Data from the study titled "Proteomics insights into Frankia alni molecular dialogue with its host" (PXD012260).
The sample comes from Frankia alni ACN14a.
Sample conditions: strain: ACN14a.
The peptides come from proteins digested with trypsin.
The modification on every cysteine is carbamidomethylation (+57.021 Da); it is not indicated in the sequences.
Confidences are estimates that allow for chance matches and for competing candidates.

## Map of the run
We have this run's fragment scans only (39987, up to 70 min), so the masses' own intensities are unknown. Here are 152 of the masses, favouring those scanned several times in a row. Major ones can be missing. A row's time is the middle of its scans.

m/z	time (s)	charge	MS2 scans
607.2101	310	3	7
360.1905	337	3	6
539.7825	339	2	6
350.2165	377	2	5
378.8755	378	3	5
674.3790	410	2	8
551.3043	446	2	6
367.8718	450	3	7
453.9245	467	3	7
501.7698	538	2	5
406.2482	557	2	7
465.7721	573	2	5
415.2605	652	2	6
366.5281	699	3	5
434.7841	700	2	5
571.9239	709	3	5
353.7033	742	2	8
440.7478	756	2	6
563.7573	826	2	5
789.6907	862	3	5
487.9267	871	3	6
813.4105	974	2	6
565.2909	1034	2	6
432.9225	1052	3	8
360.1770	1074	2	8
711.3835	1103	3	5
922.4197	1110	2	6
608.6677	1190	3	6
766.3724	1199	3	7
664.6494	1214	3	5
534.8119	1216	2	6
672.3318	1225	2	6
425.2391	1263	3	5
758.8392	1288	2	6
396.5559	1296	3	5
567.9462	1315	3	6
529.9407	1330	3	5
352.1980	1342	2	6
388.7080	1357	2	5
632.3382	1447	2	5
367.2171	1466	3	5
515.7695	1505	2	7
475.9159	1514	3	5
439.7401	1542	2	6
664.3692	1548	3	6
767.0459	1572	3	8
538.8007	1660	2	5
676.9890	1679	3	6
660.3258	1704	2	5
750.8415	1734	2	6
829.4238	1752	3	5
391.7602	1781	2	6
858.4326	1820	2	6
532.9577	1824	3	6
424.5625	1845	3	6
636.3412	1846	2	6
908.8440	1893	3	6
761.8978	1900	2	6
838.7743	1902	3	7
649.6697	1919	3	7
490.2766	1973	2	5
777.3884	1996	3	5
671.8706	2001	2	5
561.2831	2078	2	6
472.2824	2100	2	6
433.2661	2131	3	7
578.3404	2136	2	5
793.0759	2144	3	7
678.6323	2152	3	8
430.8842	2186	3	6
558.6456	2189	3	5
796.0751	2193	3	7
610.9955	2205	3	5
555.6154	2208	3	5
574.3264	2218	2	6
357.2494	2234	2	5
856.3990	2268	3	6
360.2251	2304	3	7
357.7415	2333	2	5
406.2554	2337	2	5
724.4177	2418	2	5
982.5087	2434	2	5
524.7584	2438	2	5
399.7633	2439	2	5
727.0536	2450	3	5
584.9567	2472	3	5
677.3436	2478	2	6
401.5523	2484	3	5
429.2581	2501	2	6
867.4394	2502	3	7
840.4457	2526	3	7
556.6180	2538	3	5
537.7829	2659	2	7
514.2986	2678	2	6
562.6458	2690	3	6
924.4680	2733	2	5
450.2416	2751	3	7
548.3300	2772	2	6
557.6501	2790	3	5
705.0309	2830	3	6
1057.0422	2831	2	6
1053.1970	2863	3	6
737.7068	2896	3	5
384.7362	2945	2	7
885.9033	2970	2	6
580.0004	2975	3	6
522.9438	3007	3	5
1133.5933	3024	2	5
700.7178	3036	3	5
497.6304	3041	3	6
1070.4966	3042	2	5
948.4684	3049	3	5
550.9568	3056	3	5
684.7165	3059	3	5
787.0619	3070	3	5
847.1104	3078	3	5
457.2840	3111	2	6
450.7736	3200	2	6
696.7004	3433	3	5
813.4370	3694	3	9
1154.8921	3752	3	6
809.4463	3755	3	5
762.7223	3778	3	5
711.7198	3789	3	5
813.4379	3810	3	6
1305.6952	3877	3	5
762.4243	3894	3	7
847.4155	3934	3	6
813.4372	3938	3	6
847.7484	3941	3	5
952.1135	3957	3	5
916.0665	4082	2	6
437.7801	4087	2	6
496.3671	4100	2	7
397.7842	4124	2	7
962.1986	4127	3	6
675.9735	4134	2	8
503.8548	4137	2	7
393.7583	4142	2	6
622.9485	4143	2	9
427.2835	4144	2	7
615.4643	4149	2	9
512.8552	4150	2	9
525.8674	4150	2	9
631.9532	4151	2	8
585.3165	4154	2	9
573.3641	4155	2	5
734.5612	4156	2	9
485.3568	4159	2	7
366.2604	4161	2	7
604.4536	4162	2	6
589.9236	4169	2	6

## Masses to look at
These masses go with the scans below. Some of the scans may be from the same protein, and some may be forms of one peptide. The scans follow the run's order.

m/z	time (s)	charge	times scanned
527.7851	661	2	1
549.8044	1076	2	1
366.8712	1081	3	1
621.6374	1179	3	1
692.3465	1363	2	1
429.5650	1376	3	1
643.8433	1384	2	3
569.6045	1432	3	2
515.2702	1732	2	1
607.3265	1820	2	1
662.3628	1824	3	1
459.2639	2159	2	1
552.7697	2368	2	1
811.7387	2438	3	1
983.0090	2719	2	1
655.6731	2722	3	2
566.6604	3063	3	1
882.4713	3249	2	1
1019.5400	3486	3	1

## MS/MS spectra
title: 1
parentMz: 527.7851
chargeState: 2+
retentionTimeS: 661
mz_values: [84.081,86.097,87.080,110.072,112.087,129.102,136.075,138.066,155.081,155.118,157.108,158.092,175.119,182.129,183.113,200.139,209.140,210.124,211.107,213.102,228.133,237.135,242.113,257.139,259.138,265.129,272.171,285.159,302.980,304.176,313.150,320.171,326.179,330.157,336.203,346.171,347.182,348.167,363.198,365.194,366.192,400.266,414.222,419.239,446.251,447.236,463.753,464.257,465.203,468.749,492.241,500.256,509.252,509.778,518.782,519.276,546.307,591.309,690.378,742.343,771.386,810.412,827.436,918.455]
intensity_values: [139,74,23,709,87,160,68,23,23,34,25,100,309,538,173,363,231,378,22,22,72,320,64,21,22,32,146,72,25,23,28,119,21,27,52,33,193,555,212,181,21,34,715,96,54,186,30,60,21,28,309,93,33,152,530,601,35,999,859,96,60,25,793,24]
Proposed peptide: QVHVVESTR (confidence 99%)
Source protein: Histidinol dehydrogenase (hisD, Q0RFU6)
Fragment annotation:
- 175.119: y1+
- 363.198: y3+
- 492.241: y4+
- 591.309: y5+
- 690.378: y6+
- 827.436: y7+
- 414.222: y7++
- 463.753: y8++
- 228.133: b2+
- 365.194: b3+
- 464.257: b4+
- 157.108: y1-H2O+
- 158.092: y1-NH3+
- 259.138: y2-NH3+
- 346.171: y3-NH3+
- 810.412: y7-NH3+
- 210.124: b2-H2O+
- 211.107: b2-NH3+
- 347.182: b3-H2O+
- 348.167: b3-NH3+
- 446.251: b4-H2O+
- 447.236: b4-NH3+
- 546.307: b5-NH3+
- 200.139: a2+
- 518.782: p-H2O++
- 519.276: p-NH3++
- 209.140: int(VH-CO)
- 237.135: int(VH)
- 336.203: int(VHV)
- 110.072: imm H
- 112.087: imm R-NH3

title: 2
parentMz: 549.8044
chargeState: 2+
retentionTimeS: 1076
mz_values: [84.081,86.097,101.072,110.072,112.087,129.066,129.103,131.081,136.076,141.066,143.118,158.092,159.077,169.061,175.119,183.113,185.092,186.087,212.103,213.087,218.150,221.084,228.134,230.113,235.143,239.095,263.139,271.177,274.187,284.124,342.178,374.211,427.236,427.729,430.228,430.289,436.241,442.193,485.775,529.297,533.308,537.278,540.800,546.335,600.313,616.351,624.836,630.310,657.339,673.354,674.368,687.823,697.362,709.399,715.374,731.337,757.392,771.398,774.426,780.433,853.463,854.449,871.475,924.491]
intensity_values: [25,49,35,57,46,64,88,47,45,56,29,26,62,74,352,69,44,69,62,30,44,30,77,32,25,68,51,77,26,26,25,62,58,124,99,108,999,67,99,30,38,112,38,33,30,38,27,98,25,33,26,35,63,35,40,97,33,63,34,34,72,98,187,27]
Proposed peptide: GAVPSAADVRR (confidence 98%)
Source protein: Histidinol dehydrogenase (hisD, Q0RFU6)
Fragment annotation:
- 175.119: y1+
- 430.289: y3+
- 616.351: y5+
- 774.426: y7+
- 871.475: y8+
- 436.241: y8++
- 485.775: y9++
- 129.066: b2+
- 228.134: b3+
- 924.491: b10+
- 158.092: y1-NH3+
- 757.392: y7-NH3+
- 853.463: y8-H2O+
- 854.449: y8-NH3+
- 427.236: y8-H2O++
- 427.729: y8-NH3++
- 101.072: a2+
- 540.800: p-H2O++
- 131.081: int(SA-CO)
- 141.066: int(SA-H2O)
- 159.077: int(SA)
- 185.092: int(PS)
- 212.103: int(SAA-H2O)
- 230.113: int(SAA)
- 442.193: int(PSAAD)
- 112.087: imm R-NH3

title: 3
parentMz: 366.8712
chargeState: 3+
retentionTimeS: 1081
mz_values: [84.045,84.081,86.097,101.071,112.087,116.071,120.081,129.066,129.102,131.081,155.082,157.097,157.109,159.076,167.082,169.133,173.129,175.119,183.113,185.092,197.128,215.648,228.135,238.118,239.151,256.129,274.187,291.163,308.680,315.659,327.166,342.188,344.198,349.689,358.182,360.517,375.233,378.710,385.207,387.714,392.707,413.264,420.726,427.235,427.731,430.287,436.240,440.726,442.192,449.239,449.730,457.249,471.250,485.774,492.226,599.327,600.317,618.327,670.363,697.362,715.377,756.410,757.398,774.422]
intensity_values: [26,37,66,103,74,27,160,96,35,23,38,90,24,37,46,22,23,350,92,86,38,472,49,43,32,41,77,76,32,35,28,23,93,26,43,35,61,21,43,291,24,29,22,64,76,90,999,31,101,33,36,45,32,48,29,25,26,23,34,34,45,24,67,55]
Same neutral mass as scan 2, in a different charge state and at about the same time. Shared peaks include that scan's b2+, b3+, y1+, y3+, y7+, y8++ and y9++.
Proposed peptide: GAVPSAADVRR (confidence 99%)
Source protein: Histidinol dehydrogenase (hisD, Q0RFU6)
Fragment annotation:
- 175.119: y1+
- 430.287: y3+
- 215.648: y3++
- 308.680: y5++
- 344.198: y6++
- 774.422: y7+
- 387.714: y7++
- 436.240: y8++
- 291.163: y8+++
- 485.774: y9++
- 129.066: b2+
- 228.135: b3+
- 157.109: y1-H2O+
- 413.264: y3-NH3+
- 599.327: y5-NH3+
- 670.363: y6-NH3+
- 756.410: y7-H2O+
- 757.398: y7-NH3+
- 378.710: y7-H2O++
- 427.235: y8-H2O++
- 427.731: y8-NH3++
- 101.071: a2+
- 131.081: int(SA-CO)
- 157.097: int(PS-CO)
- 159.076: int(SA)
- 167.082: int(PS-H2O)
- 169.133: int(VP-CO)
- 185.092: int(PS)
- 197.128: int(VP)
- 238.118: int(PSA-H2O)
- 256.129: int(PSA)
- 327.166: int(PSAA)
- 442.192: int(PSAAD)
- 112.087: imm R-NH3

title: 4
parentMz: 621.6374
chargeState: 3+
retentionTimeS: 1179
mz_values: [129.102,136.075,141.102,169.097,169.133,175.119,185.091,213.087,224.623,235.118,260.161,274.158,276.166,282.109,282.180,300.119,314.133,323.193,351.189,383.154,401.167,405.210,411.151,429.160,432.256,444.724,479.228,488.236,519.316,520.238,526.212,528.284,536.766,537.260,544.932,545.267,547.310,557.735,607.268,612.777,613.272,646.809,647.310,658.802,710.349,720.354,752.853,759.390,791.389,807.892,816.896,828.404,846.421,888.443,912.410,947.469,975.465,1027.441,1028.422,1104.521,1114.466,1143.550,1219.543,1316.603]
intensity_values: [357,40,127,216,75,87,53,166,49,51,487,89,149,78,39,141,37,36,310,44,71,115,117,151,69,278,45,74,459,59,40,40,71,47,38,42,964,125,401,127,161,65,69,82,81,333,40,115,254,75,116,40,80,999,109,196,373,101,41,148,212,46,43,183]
Proposed peptide: RGHPVPDSEPAISDETR (confidence 99%)
Source protein: Large-conductance mechanosensitive channel (mscL, Q0RGA4)
Fragment annotation:
- 175.119: y1+
- 276.166: y2+
- 405.210: y3+
- 520.238: y4+
- 607.268: y5+
- 720.354: y6+
- 791.389: y7+
- 888.443: y8+
- 444.724: y8++
- 1104.521: y10+
- 1219.543: y11+
- 1316.603: y12+
- 658.802: y12++
- 351.189: b3+
- 224.623: b4++
- 547.310: b5+
- 274.158: b5++
- 759.390: b7+
- 846.421: b8+
- 975.465: b9+
- 488.236: b9++
- 536.766: b10++
- 1143.550: b11+
- 828.404: b8-H2O+
- 479.228: b9-H2O++
- 323.193: a3+
- 519.316: a5+
- 947.469: a9+
- 141.102: int(PA-CO)
- 169.097: int(PA)
- 185.091: int(PD-CO)
- 213.087: int(PD)
- 235.118: int(HP)
- 282.109: int(PDS-H2O)
- 282.180: int(PAI)
- 300.119: int(PDS)
- 314.133: int(SEP)
- 429.160: int(PDSE)
- 526.212: int(PDSEP)

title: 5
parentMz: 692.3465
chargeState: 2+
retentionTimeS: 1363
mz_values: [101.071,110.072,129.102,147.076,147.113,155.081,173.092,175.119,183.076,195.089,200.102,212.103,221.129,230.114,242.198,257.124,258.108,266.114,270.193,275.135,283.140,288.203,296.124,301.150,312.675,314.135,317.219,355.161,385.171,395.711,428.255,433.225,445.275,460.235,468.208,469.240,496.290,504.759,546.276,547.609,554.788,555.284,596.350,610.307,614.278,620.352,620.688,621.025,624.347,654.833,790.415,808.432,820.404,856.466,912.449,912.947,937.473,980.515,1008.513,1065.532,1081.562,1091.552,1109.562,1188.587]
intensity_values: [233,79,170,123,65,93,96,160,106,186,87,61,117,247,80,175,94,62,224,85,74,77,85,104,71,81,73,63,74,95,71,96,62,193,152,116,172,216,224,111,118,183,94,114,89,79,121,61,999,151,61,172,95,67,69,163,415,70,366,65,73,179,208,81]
Proposed peptide: RLPEQPSEATQAG (confidence 99%)
Source protein: Large-conductance mechanosensitive channel (mscL, Q0RGA4)
Fragment annotation:
- 147.076: y2+
- 275.135: y3+
- 270.193: b2+
- 496.290: b4+
- 624.347: b5+
- 808.432: b7+
- 937.473: b8+
- 469.240: b8++
- 1008.513: b9+
- 504.759: b9++
- 1109.562: b10+
- 555.284: b10++
- 654.833: b12++
- 257.124: y3-H2O+
- 258.108: y3-NH3+
- 790.415: b7-H2O+
- 395.711: b7-H2O++
- 460.235: b8-H2O++
- 1091.552: b10-H2O+
- 546.276: b10-H2O++
- 610.307: b11-H2O++
- 242.198: a2+
- 596.350: a5+
- 980.515: a9+
- 1081.562: a10+
- 155.081: int(AT-H2O)
- 173.092: int(AT)
- 200.102: int(QA)
- 212.103: int(TQ-H2O)
- 230.114: int(TQ)
- 283.140: int(ATQ-H2O)
- 296.124: int(PSE-H2O)
- 301.150: int(ATQ)
- 314.135: int(PSE)
- 355.161: int(PEQ)
- 385.171: int(PSEA)
- 614.278: int(PSEATQ)
- 101.071: imm Q

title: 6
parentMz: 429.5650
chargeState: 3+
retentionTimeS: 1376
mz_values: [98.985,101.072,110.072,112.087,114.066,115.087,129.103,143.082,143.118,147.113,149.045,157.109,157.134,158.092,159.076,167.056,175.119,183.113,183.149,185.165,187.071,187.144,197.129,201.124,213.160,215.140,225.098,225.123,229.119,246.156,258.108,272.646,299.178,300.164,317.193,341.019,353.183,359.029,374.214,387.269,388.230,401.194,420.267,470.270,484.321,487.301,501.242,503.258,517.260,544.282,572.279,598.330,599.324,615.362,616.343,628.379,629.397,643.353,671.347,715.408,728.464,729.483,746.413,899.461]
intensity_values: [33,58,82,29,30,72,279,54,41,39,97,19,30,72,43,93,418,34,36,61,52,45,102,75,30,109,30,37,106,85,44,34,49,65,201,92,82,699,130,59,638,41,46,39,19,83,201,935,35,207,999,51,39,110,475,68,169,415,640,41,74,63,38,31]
Proposed peptide: TRGDAAVLDAAAR (confidence 99%)
Source protein: Histidinol dehydrogenase (hisD, Q0RFU6)
Fragment annotation:
- 175.119: y1+
- 246.156: y2+
- 317.193: y3+
- 388.230: y4+
- 503.258: y5+
- 616.343: y6+
- 715.408: y7+
- 158.092: b3++
- 501.242: b5+
- 572.279: b6+
- 671.347: b7+
- 899.461: b9+
- 157.109: y1-H2O+
- 300.164: y3-NH3+
- 598.330: y6-H2O+
- 544.282: a6+
- 643.353: a7+
- 115.087: int(AA-CO)
- 143.082: int(AA)
- 159.076: int(DA-CO)
- 185.165: int(VL-CO)
- 187.071: int(DA)
- 201.124: int(LD-CO)
- 213.160: int(VL)
- 229.119: int(LD)
- 258.108: int(DAA)
- 112.087: imm R-NH3

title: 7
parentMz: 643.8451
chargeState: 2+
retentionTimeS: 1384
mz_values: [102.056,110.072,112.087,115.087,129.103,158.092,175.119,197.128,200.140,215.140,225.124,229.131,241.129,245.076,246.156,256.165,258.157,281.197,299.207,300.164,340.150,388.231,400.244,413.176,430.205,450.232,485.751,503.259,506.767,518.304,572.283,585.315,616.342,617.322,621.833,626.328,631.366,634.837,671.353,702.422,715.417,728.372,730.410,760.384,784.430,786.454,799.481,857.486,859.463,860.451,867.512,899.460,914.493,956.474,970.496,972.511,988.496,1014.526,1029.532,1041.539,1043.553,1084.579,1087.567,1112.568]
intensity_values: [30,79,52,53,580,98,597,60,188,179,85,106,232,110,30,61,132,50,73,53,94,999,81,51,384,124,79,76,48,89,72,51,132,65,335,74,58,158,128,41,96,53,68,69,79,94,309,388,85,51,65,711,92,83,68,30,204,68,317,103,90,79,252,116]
Same neutral mass as scan 6, at another charge and at about the same time. Recurring here: scan 6's b7+, b9+, y1+, y2+, y4+, y5+, y6+ and y7+.
Proposed peptide: TRGDAAVLDAAAR (confidence 99%)
Source protein: Histidinol dehydrogenase (hisD, Q0RFU6)
Fragment annotation:
- 175.119: y1+
- 246.156: y2+
- 388.231: y4+
- 503.259: y5+
- 616.342: y6+
- 715.417: y7+
- 786.454: y8+
- 857.486: y9+
- 972.511: y10+
- 1029.532: y11+
- 258.157: b2+
- 430.205: b4+
- 572.283: b6+
- 671.353: b7+
- 784.430: b8+
- 899.460: b9+
- 450.232: b9++
- 970.496: b10+
- 485.751: b10++
- 1041.539: b11+
- 1112.568: b12+
- 158.092: y1-NH3+
- 229.131: y2-NH3+
- 300.164: y3-NH3+
- 241.129: b2-NH3+
- 413.176: b4-NH3+
- 1084.579: a12+
- 634.837: p-H2O++
- 112.087: imm R-NH3

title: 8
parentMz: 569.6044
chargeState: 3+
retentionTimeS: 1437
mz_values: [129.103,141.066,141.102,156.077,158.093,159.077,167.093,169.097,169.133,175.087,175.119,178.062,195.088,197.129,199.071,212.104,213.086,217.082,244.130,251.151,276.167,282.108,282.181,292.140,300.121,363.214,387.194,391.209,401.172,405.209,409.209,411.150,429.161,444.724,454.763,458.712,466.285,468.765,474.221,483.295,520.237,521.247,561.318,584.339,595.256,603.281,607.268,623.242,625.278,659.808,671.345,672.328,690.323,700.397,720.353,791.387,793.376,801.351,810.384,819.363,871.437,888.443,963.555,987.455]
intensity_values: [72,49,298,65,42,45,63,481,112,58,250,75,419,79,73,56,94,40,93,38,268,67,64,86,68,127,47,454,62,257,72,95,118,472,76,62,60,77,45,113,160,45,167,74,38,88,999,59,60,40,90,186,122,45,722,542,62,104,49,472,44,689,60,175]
Compared with scan 4, this peptide measures about 156.10 Da lighter. Recurring here: that scan's y2+, y3+, y4+, y5+, y6+, y7+, y8+ and y8++. Moved by the same mass, divided by the ion's charge: scan 4's b3+ to 195.088 (b2+ here), b5+ to 391.209 (b4+ here), b8+ to 690.323 (b7+ here), b9+ to 819.363 (b8+ here), b10++ to 458.712 (b9++ here).
Proposed peptide: GHPVPDSEPAISDETR (confidence 99%)
Source protein: Large-conductance mechanosensitive channel (mscL, Q0RGA4)
Fragment annotation:
- 175.119: y1+
- 276.167: y2+
- 405.209: y3+
- 520.237: y4+
- 607.268: y5+
- 720.353: y6+
- 791.387: y7+
- 888.443: y8+
- 444.724: y8++
- 195.088: b2+
- 292.140: b3+
- 391.209: b4+
- 690.323: b7+
- 819.363: b8+
- 458.712: b9++
- 987.455: b10+
- 158.093: y1-NH3+
- 801.351: b8-H2O+
- 167.093: a2+
- 363.214: a4+
- 141.102: int(PA-CO)
- 169.097: int(PA)
- 169.133: int(PV-CO)
- 197.129: int(PV)
- 199.071: int(SE-H2O)
- 213.086: int(PD)
- 217.082: int(SE)
- 282.108: int(PDS-H2O)
- 282.181: int(PAI)
- 300.121: int(PDS)
- 409.209: int(PVPD)
- 429.161: int(PDSE)

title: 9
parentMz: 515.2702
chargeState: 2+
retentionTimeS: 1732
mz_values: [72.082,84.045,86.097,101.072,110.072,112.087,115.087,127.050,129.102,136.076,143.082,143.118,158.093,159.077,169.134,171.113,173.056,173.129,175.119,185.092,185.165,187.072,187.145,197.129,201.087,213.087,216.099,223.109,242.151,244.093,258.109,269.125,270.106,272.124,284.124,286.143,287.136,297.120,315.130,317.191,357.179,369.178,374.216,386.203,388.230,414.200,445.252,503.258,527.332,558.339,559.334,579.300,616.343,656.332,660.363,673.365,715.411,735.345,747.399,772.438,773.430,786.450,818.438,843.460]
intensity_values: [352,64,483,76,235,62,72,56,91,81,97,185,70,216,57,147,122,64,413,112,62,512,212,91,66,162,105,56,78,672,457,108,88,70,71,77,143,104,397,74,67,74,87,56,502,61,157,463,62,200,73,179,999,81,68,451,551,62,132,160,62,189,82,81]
Relative to scan 6, the neutral mass is about 257.15 Da lighter. Shared peaks include scan 6's y1+, y3+, y4+, y5+, y6+ and y7+. Shifted by that mass: that scan's b5+ to 244.093 (b3+ here), b6+ to 315.130 (b4+ here), b7+ to 414.200 (b5+ here).
Proposed peptide: GDAAVLDAAAR (confidence 99%)
Source protein: Histidinol dehydrogenase (hisD, Q0RFU6)
Fragment annotation:
- 175.119: y1+
- 317.191: y3+
- 388.230: y4+
- 503.258: y5+
- 616.343: y6+
- 715.411: y7+
- 786.450: y8+
- 173.056: b2+
- 244.093: b3+
- 315.130: b4+
- 414.200: b5+
- 158.093: y1-NH3+
- 297.120: b4-H2O+
- 216.099: a3+
- 287.136: a4+
- 386.203: a5+
- 115.087: int(AA-CO)
- 143.082: int(AA)
- 143.118: int(AV-CO)
- 159.077: int(DA-CO)
- 171.113: int(AV)
- 187.072: int(DA)
- 242.151: int(AAV)
- 258.109: int(DAA)
- 357.179: int(DAAV)
- 72.082: imm V
- 86.097: imm L/I
- 112.087: imm R-NH3

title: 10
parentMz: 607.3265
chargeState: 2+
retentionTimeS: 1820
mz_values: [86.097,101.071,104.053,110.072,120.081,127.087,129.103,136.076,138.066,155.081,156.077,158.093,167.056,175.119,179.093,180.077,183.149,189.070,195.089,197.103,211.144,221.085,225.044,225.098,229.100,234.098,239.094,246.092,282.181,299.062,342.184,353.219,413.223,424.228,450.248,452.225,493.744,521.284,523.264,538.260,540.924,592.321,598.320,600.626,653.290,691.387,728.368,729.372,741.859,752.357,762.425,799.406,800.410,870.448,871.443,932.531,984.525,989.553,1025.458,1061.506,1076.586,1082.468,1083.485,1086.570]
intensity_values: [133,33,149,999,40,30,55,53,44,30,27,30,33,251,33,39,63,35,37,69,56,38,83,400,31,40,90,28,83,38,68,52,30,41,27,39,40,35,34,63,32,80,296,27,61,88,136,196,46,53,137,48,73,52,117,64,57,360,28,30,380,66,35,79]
Proposed peptide: HSGGLAVAAFQR (confidence 99%)
Source protein: Histidinol dehydrogenase (hisD, Q0RFU6)
Fragment annotation:
- 175.119: y1+
- 450.248: y3+
- 521.284: y4+
- 592.321: y5+
- 691.387: y6+
- 762.425: y7+
- 932.531: y9+
- 989.553: y10+
- 1076.586: y11+
- 225.098: b2+
- 452.225: b5+
- 523.264: b6+
- 158.093: y1-NH3+
- 197.103: a2+
- 424.228: a5+
- 598.320: p-H2O++
- 86.097: imm L/I
- 101.071: imm Q
- 110.072: imm H
- 120.081: imm F
Probably mixed in: MPLAAPAAQADR (2+, m/z 606.31): b2+ 229.100, b3+ 342.184, b4+ 413.223, y7+ 728.368, y8+ 799.406, y9+ 870.448

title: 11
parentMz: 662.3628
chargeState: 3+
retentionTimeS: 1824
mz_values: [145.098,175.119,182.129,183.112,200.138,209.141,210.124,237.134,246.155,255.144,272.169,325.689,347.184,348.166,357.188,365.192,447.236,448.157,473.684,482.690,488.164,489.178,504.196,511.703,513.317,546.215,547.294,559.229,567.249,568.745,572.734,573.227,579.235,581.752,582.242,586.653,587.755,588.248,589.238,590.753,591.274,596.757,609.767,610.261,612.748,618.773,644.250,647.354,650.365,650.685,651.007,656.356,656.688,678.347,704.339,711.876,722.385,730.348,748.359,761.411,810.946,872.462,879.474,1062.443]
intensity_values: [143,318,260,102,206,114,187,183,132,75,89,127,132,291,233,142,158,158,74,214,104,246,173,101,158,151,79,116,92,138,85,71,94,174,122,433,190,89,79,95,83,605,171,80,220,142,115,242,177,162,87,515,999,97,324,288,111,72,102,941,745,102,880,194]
Relative to scan 1, this peptide measures about 930.51 Da heavier. Shared peaks include that scan's b3+ and y1+. Shifted by that mass, divided by the ion's charge: that scan's y7++ to 879.474 (y16++ here).
Proposed peptide: QVHVVESTRDALHAVAPR (confidence 99%)
Source protein: Histidinol dehydrogenase (hisD, Q0RFU6)
Fragment annotation:
- 175.119: y1+
- 272.169: y2+
- 513.317: y5+
- 325.689: y6++
- 647.354: y12++
- 711.876: y13++
- 761.411: y14++
- 810.946: y15++
- 879.474: y16++
- 586.653: y16+++
- 365.192: b3+
- 255.144: y2-NH3+
- 210.124: b2-H2O+
- 347.184: b3-H2O+
- 348.166: b3-NH3+
- 447.236: b4-NH3+
- 200.138: a2+
- 656.356: p-H2O+++
- 656.688: p-NH3+++
- 209.141: int(VH-CO)
- 237.134: int(VH)

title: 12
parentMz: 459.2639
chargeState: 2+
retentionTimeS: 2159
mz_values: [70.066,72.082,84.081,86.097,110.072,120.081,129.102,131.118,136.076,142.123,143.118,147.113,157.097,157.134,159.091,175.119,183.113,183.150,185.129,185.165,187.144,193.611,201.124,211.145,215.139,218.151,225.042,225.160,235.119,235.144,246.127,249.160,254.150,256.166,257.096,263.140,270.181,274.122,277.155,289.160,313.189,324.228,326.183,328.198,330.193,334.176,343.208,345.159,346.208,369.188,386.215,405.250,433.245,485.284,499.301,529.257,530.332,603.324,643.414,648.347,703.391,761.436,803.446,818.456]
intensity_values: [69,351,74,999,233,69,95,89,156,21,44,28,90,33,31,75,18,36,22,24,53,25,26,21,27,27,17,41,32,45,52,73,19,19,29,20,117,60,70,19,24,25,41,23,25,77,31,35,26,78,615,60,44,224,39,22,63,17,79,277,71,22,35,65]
Proposed peptide: VGLYVPGGR (confidence 99%)
Source protein: Histidinol dehydrogenase (hisD, Q0RFU6)
Fragment annotation:
- 175.119: y1+
- 289.160: y3+
- 386.215: y4+
- 193.611: y4++
- 485.284: y5+
- 648.347: y6+
- 761.436: y7+
- 818.456: y8+
- 157.097: b2+
- 270.181: b3+
- 433.245: b4+
- 369.188: y4-NH3+
- 129.102: a2+
- 405.250: a4+
- 235.144: int(YV-CO)
- 249.160: int(LY-CO)
- 254.150: int(VPG)
- 263.140: int(YV)
- 277.155: int(LY)
- 334.176: int(GLY)
- 70.066: imm P
- 72.082: imm V
- 86.097: imm L/I
- 136.076: imm Y
Probably mixed in: ICLALQAK (2+, m/z 458.77): y1+ 147.113, y2+ 218.151, b2+ 274.122, y3+ 346.208, y5+ 530.332, y6+ 643.414, y7+ 803.446

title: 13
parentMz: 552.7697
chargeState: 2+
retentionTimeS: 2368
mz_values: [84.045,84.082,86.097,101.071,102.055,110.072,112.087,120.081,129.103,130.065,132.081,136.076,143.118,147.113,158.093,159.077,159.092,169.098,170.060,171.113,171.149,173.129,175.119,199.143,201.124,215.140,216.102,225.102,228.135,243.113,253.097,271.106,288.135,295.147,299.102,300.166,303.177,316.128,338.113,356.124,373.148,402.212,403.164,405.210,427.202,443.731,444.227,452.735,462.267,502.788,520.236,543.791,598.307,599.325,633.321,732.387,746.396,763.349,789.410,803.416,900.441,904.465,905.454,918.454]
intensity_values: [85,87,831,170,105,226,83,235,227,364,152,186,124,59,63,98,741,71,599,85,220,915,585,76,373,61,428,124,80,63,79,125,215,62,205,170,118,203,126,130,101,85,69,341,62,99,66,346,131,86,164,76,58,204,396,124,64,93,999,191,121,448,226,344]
Proposed peptide: WEGVLDTER (confidence 99%)
Source protein: C4-dicarboxylate transport protein (dctA, Q0RQX4)
Fragment annotation:
- 175.119: y1+
- 405.210: y3+
- 520.236: y4+
- 633.321: y5+
- 732.387: y6+
- 789.410: y7+
- 918.454: y8+
- 316.128: b2+
- 373.148: b3+
- 158.093: y1-NH3+
- 900.441: y8-H2O+
- 288.135: a2+
- 84.045: imm E-H2O
- 86.097: imm L/I
- 102.055: imm E
- 112.087: imm R-NH3
- 159.092: imm W

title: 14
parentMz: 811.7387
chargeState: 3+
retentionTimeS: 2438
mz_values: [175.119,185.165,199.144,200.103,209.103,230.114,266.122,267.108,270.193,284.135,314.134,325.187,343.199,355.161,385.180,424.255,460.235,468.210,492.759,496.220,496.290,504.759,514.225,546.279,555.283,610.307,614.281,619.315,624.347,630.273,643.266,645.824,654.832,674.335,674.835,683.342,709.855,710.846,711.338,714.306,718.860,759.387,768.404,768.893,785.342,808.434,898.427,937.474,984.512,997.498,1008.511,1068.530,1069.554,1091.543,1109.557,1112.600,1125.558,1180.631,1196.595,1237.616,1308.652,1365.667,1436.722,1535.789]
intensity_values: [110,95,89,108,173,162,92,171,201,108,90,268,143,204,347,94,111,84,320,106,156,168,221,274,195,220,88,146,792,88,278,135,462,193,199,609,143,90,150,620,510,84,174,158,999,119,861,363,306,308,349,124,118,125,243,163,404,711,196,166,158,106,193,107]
Compared with scan 5, this peptide measures about 1049.52 Da heavier. The peaks in common include that scan's b5+, b7+, b8+, b9+, b9++, b10+, b10++ and b12++. Moved by the same mass: scan 5's y2+ to 1196.595 (y12+ here).
Proposed peptide: RLPEQPSEATQAGAVIAAEETQH (confidence 99%)
Source protein: Large-conductance mechanosensitive channel (mscL, Q0RGA4)
Fragment annotation:
- 284.135: y2+
- 385.180: y3+
- 514.225: y4+
- 643.266: y5+
- 714.306: y6+
- 785.342: y7+
- 898.427: y8+
- 997.498: y9+
- 1068.530: y10+
- 1125.558: y11+
- 1196.595: y12+
- 270.193: b2+
- 496.290: b4+
- 624.347: b5+
- 808.434: b7+
- 937.474: b8+
- 1008.511: b9+
- 504.759: b9++
- 1109.557: b10+
- 555.283: b10++
- 1237.616: b11+
- 619.315: b11++
- 1308.652: b12+
- 654.832: b12++
- 1365.667: b13+
- 683.342: b13++
- 1436.722: b14+
- 718.860: b14++
- 1535.789: b15+
- 768.404: b15++
- 267.108: y2-NH3+
- 496.220: y4-H2O+
- 175.119: b3-H2O++
- 460.235: b8-H2O++
- 1091.543: b10-H2O+
- 546.279: b10-H2O++
- 610.307: b11-H2O++
- 645.824: b12-H2O++
- 674.335: b13-H2O++
- 674.835: b13-NH3++
- 709.855: b14-H2O++
- 759.387: b15-H2O++
- 200.103: int(QA)
- 230.114: int(TQ)
- 314.134: int(PSE)
- 355.161: int(PEQ)
- 614.281: int(PSEATQ)

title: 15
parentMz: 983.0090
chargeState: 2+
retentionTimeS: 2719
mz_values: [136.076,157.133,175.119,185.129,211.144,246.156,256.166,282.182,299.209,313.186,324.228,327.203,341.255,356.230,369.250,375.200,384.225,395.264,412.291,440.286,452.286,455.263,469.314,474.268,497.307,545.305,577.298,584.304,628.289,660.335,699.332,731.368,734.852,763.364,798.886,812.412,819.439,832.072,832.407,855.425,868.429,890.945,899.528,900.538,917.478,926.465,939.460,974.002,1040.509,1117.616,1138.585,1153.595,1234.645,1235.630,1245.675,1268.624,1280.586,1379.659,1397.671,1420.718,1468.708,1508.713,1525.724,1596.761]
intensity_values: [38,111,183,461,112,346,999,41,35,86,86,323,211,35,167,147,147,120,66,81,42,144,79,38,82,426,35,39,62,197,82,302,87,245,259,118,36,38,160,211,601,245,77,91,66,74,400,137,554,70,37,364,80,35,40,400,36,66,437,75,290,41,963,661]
Proposed peptide: LAALAGAEDLTAHADAVEAR (confidence 99%)
Source protein: Histidinol dehydrogenase (hisD, Q0RFU6)
Fragment annotation:
- 175.119: y1+
- 246.156: y2+
- 375.200: y3+
- 474.268: y4+
- 545.305: y5+
- 660.335: y6+
- 731.368: y7+
- 868.429: y8+
- 939.460: y9+
- 1040.509: y10+
- 1153.595: y11+
- 577.298: y11++
- 1268.624: y12+
- 1397.671: y13+
- 699.332: y13++
- 1468.708: y14+
- 734.852: y14++
- 1525.724: y15+
- 763.364: y15++
- 1596.761: y16+
- 798.886: y16++
- 855.425: y17++
- 890.945: y18++
- 926.465: y19++
- 185.129: b2+
- 256.166: b3+
- 369.250: b4+
- 440.286: b5+
- 497.307: b6+
- 812.412: b9+
- 1234.645: b13+
- 1420.718: b15+
- 1379.659: y13-H2O+
- 1508.713: y15-NH3+
- 157.133: a2+
- 341.255: a4+
- 412.291: a5+
- 469.314: a6+
- 974.002: p-H2O++
- 313.186: int(ALAG)
- 327.203: int(AALA)

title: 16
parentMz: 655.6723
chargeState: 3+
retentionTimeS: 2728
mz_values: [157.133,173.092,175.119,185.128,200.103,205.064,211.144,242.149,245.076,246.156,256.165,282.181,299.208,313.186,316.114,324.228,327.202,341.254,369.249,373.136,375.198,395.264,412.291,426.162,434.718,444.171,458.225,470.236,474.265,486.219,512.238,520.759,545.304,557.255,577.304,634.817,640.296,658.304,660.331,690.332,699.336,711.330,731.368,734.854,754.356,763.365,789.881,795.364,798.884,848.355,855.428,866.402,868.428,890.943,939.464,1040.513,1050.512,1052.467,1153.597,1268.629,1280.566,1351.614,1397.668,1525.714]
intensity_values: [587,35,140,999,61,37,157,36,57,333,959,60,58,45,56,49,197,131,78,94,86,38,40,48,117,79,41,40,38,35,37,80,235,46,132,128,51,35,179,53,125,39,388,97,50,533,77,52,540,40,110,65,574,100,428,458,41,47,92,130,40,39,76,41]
Same neutral mass as scan 15, at another charge and at about the same time. Recurring here: that scan's y13+, y13++, y14++, y15+, y15++, y16++, y17++ and y18++.
Proposed peptide: LAALAGAEDLTAHADAVEAR (confidence 99%)
Source protein: Histidinol dehydrogenase (hisD, Q0RFU6)
Fragment annotation:
- 175.119: y1+
- 246.156: y2+
- 375.198: y3+
- 474.265: y4+
- 545.304: y5+
- 660.331: y6+
- 731.368: y7+
- 868.428: y8+
- 434.718: y8++
- 939.464: y9+
- 470.236: y9++
- 1040.513: y10+
- 520.759: y10++
- 1153.597: y11+
- 577.304: y11++
- 1268.629: y12+
- 634.817: y12++
- 1397.668: y13+
- 699.336: y13++
- 734.854: y14++
- 1525.714: y15+
- 763.365: y15++
- 798.884: y16++
- 855.428: y17++
- 890.943: y18++
- 185.128: b2+
- 256.165: b3+
- 369.249: b4+
- 690.332: y13-H2O++
- 754.356: y15-H2O++
- 789.881: y16-H2O++
- 157.133: a2+
- 341.254: a4+
- 173.092: int(TA)
- 200.103: int(AGA)
- 242.149: int(LAG)
- 245.076: int(ED)
- 313.186: int(ALAG)
- 316.114: int(AED)
- 327.202: int(AALA)
- 373.136: int(GAED)

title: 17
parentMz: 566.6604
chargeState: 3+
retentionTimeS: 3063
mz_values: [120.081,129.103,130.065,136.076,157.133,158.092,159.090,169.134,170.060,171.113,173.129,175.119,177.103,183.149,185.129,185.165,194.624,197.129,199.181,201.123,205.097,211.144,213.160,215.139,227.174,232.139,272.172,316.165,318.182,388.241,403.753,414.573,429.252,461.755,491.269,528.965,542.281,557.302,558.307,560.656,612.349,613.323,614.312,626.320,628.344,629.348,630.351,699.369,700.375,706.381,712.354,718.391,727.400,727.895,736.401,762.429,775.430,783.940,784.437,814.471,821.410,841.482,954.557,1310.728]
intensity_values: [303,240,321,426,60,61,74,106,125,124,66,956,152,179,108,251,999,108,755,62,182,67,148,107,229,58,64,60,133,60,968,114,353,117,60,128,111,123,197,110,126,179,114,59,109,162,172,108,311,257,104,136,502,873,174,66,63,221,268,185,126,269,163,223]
Proposed peptide: LLTEIRDLLAGDGRR (confidence 90%)
Source protein: Large-conductance mechanosensitive channel (mscL, Q0RGA4)
Fragment annotation:
- 175.119: y1+
- 388.241: y3+
- 194.624: y3++
- 316.165: y6++
- 429.252: y8++
- 736.401: y13++
- 491.269: y13+++
- 528.965: y14+++
- 227.174: b2+
- 841.482: b7+
- 954.557: b8+
- 1310.728: b12+
- 762.429: b14++
- 158.092: y1-NH3+
- 542.281: y5-H2O+
- 613.323: y6-H2O+
- 614.312: y6-NH3+
- 612.349: y11-H2O++
- 727.400: y13-H2O++
- 727.895: y13-NH3++
- 783.940: y14-H2O++
- 784.437: y14-NH3++
- 199.181: a2+
- 560.656: p-H2O+++
- 157.133: int(LA-CO)
- 185.129: int(LA)
- 197.129: int(LT-H2O)
- 215.139: int(LT)

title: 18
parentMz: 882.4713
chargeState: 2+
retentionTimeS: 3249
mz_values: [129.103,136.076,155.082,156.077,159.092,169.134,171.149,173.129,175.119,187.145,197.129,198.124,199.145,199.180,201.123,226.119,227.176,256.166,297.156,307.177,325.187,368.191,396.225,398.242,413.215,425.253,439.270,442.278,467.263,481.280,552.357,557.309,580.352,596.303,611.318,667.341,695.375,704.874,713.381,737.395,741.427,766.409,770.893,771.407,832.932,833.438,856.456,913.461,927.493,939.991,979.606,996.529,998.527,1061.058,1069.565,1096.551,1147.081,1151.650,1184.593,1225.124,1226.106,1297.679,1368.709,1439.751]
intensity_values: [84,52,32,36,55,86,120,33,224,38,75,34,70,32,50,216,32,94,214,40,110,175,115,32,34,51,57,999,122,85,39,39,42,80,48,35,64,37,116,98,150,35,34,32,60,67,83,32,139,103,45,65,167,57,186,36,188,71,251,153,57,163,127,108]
Proposed peptide: VPQAALDAAADALDPAVR (confidence 99%)
Source protein: Histidinol dehydrogenase (hisD, Q0RFU6)
Fragment annotation:
- 175.119: y1+
- 442.278: y4+
- 557.309: y5+
- 741.427: y7+
- 856.456: y8+
- 927.493: y9+
- 998.527: y10+
- 1069.565: y11+
- 1184.593: y12+
- 1297.679: y13+
- 1368.709: y14+
- 1439.751: y15+
- 832.932: y17++
- 197.129: b2+
- 325.187: b3+
- 396.225: b4+
- 467.263: b5+
- 580.352: b6+
- 695.375: b7+
- 766.409: b8+
- 425.253: y4-NH3+
- 307.177: b3-H2O+
- 169.134: a2+
- 439.270: a5+
- 198.124: int(PQ-CO)
- 226.119: int(PQ)
- 256.166: int(AAL)
- 297.156: int(PQA)
- 368.191: int(PQAA)
- 481.280: int(PQAAL)
- 596.303: int(PQAALD)
- 833.438: y17++ 13C

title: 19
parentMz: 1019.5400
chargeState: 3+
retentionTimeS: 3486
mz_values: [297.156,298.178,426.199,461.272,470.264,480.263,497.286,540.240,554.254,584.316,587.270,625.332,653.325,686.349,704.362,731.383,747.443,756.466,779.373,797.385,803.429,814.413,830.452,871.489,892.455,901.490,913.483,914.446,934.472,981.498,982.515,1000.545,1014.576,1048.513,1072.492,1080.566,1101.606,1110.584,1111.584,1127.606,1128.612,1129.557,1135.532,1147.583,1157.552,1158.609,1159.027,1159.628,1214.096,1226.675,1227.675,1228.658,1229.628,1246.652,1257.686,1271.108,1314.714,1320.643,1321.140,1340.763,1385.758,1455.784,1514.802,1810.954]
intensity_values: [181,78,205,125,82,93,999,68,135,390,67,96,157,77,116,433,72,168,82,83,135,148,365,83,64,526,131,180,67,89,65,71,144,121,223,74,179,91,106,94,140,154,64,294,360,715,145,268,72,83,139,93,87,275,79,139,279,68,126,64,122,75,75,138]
Proposed peptide: VAYPSSVVMNVVPAQEAGVGSLAVFSPPQR (confidence 90%)
Source protein: Histidinol dehydrogenase (hisD, Q0RFU6)
Fragment annotation:
- 497.286: y4+
- 584.316: y5+
- 731.383: y6+
- 830.452: y7+
- 901.490: y8+
- 1014.576: y9+
- 1101.606: y10+
- 1257.686: y12+
- 1314.714: y13+
- 1385.758: y14+
- 1514.802: y15+
- 1810.954: y18+
- 704.362: b7+
- 803.429: b8+
- 934.472: b9+
- 1048.513: b10+
- 1147.583: b11+
- 1246.652: b12+
- 686.349: b7-H2O+
- 1229.628: b12-NH3+
- 297.156: int(PAQ)
- 426.199: int(PAQE)
- 470.264: int(PSSVV)
- 554.254: int(PAQEAG)

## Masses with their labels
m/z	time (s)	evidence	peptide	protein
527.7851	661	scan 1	QVHVVESTR	hisD
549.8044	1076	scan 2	GAVPSAADVRR	hisD
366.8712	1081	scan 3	GAVPSAADVRR	hisD
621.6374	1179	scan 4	RGHPVPDSEPAISDETR	mscL
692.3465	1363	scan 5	RLPEQPSEATQAG	mscL
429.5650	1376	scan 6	TRGDAAVLDAAAR	hisD
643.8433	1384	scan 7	TRGDAAVLDAAAR	hisD
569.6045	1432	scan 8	GHPVPDSEPAISDETR	mscL
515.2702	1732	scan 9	GDAAVLDAAAR	hisD
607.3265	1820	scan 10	HSGGLAVAAFQR	hisD
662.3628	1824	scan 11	QVHVVESTRDALHAVAPR	hisD
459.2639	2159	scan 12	VGLYVPGGR	hisD
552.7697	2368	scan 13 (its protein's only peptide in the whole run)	WEGVLDTER	dctA (rests on one peptide)
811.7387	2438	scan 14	RLPEQPSEATQAGAVIAAEETQH	mscL
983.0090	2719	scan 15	LAALAGAEDLTAHADAVEAR	hisD
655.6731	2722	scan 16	LAALAGAEDLTAHADAVEAR	hisD
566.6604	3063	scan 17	LLTEIRDLLAGDGRR	mscL
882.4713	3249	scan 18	VPQAALDAAADALDPAVR	hisD
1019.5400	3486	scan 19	VAYPSSVVMNVVPAQEAGVGSLAVFSPPQR	hisD

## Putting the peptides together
- Scans 1, 2, 3, 6, 7, 9, 10, 11, 12, 15, 16, 18 and 19: 10 peptides of Histidinol dehydrogenase (hisD, Q0RFU6). These scans cover residues 9-19, 44-56, 67-84, 126-164 and 380-429 of its 431 residues.
- Scans 4, 5, 8, 14 and 17: 5 peptides of Large-conductance mechanosensitive channel (mscL, Q0RGA4). These scans cover residues 111-164 of its 164 residues.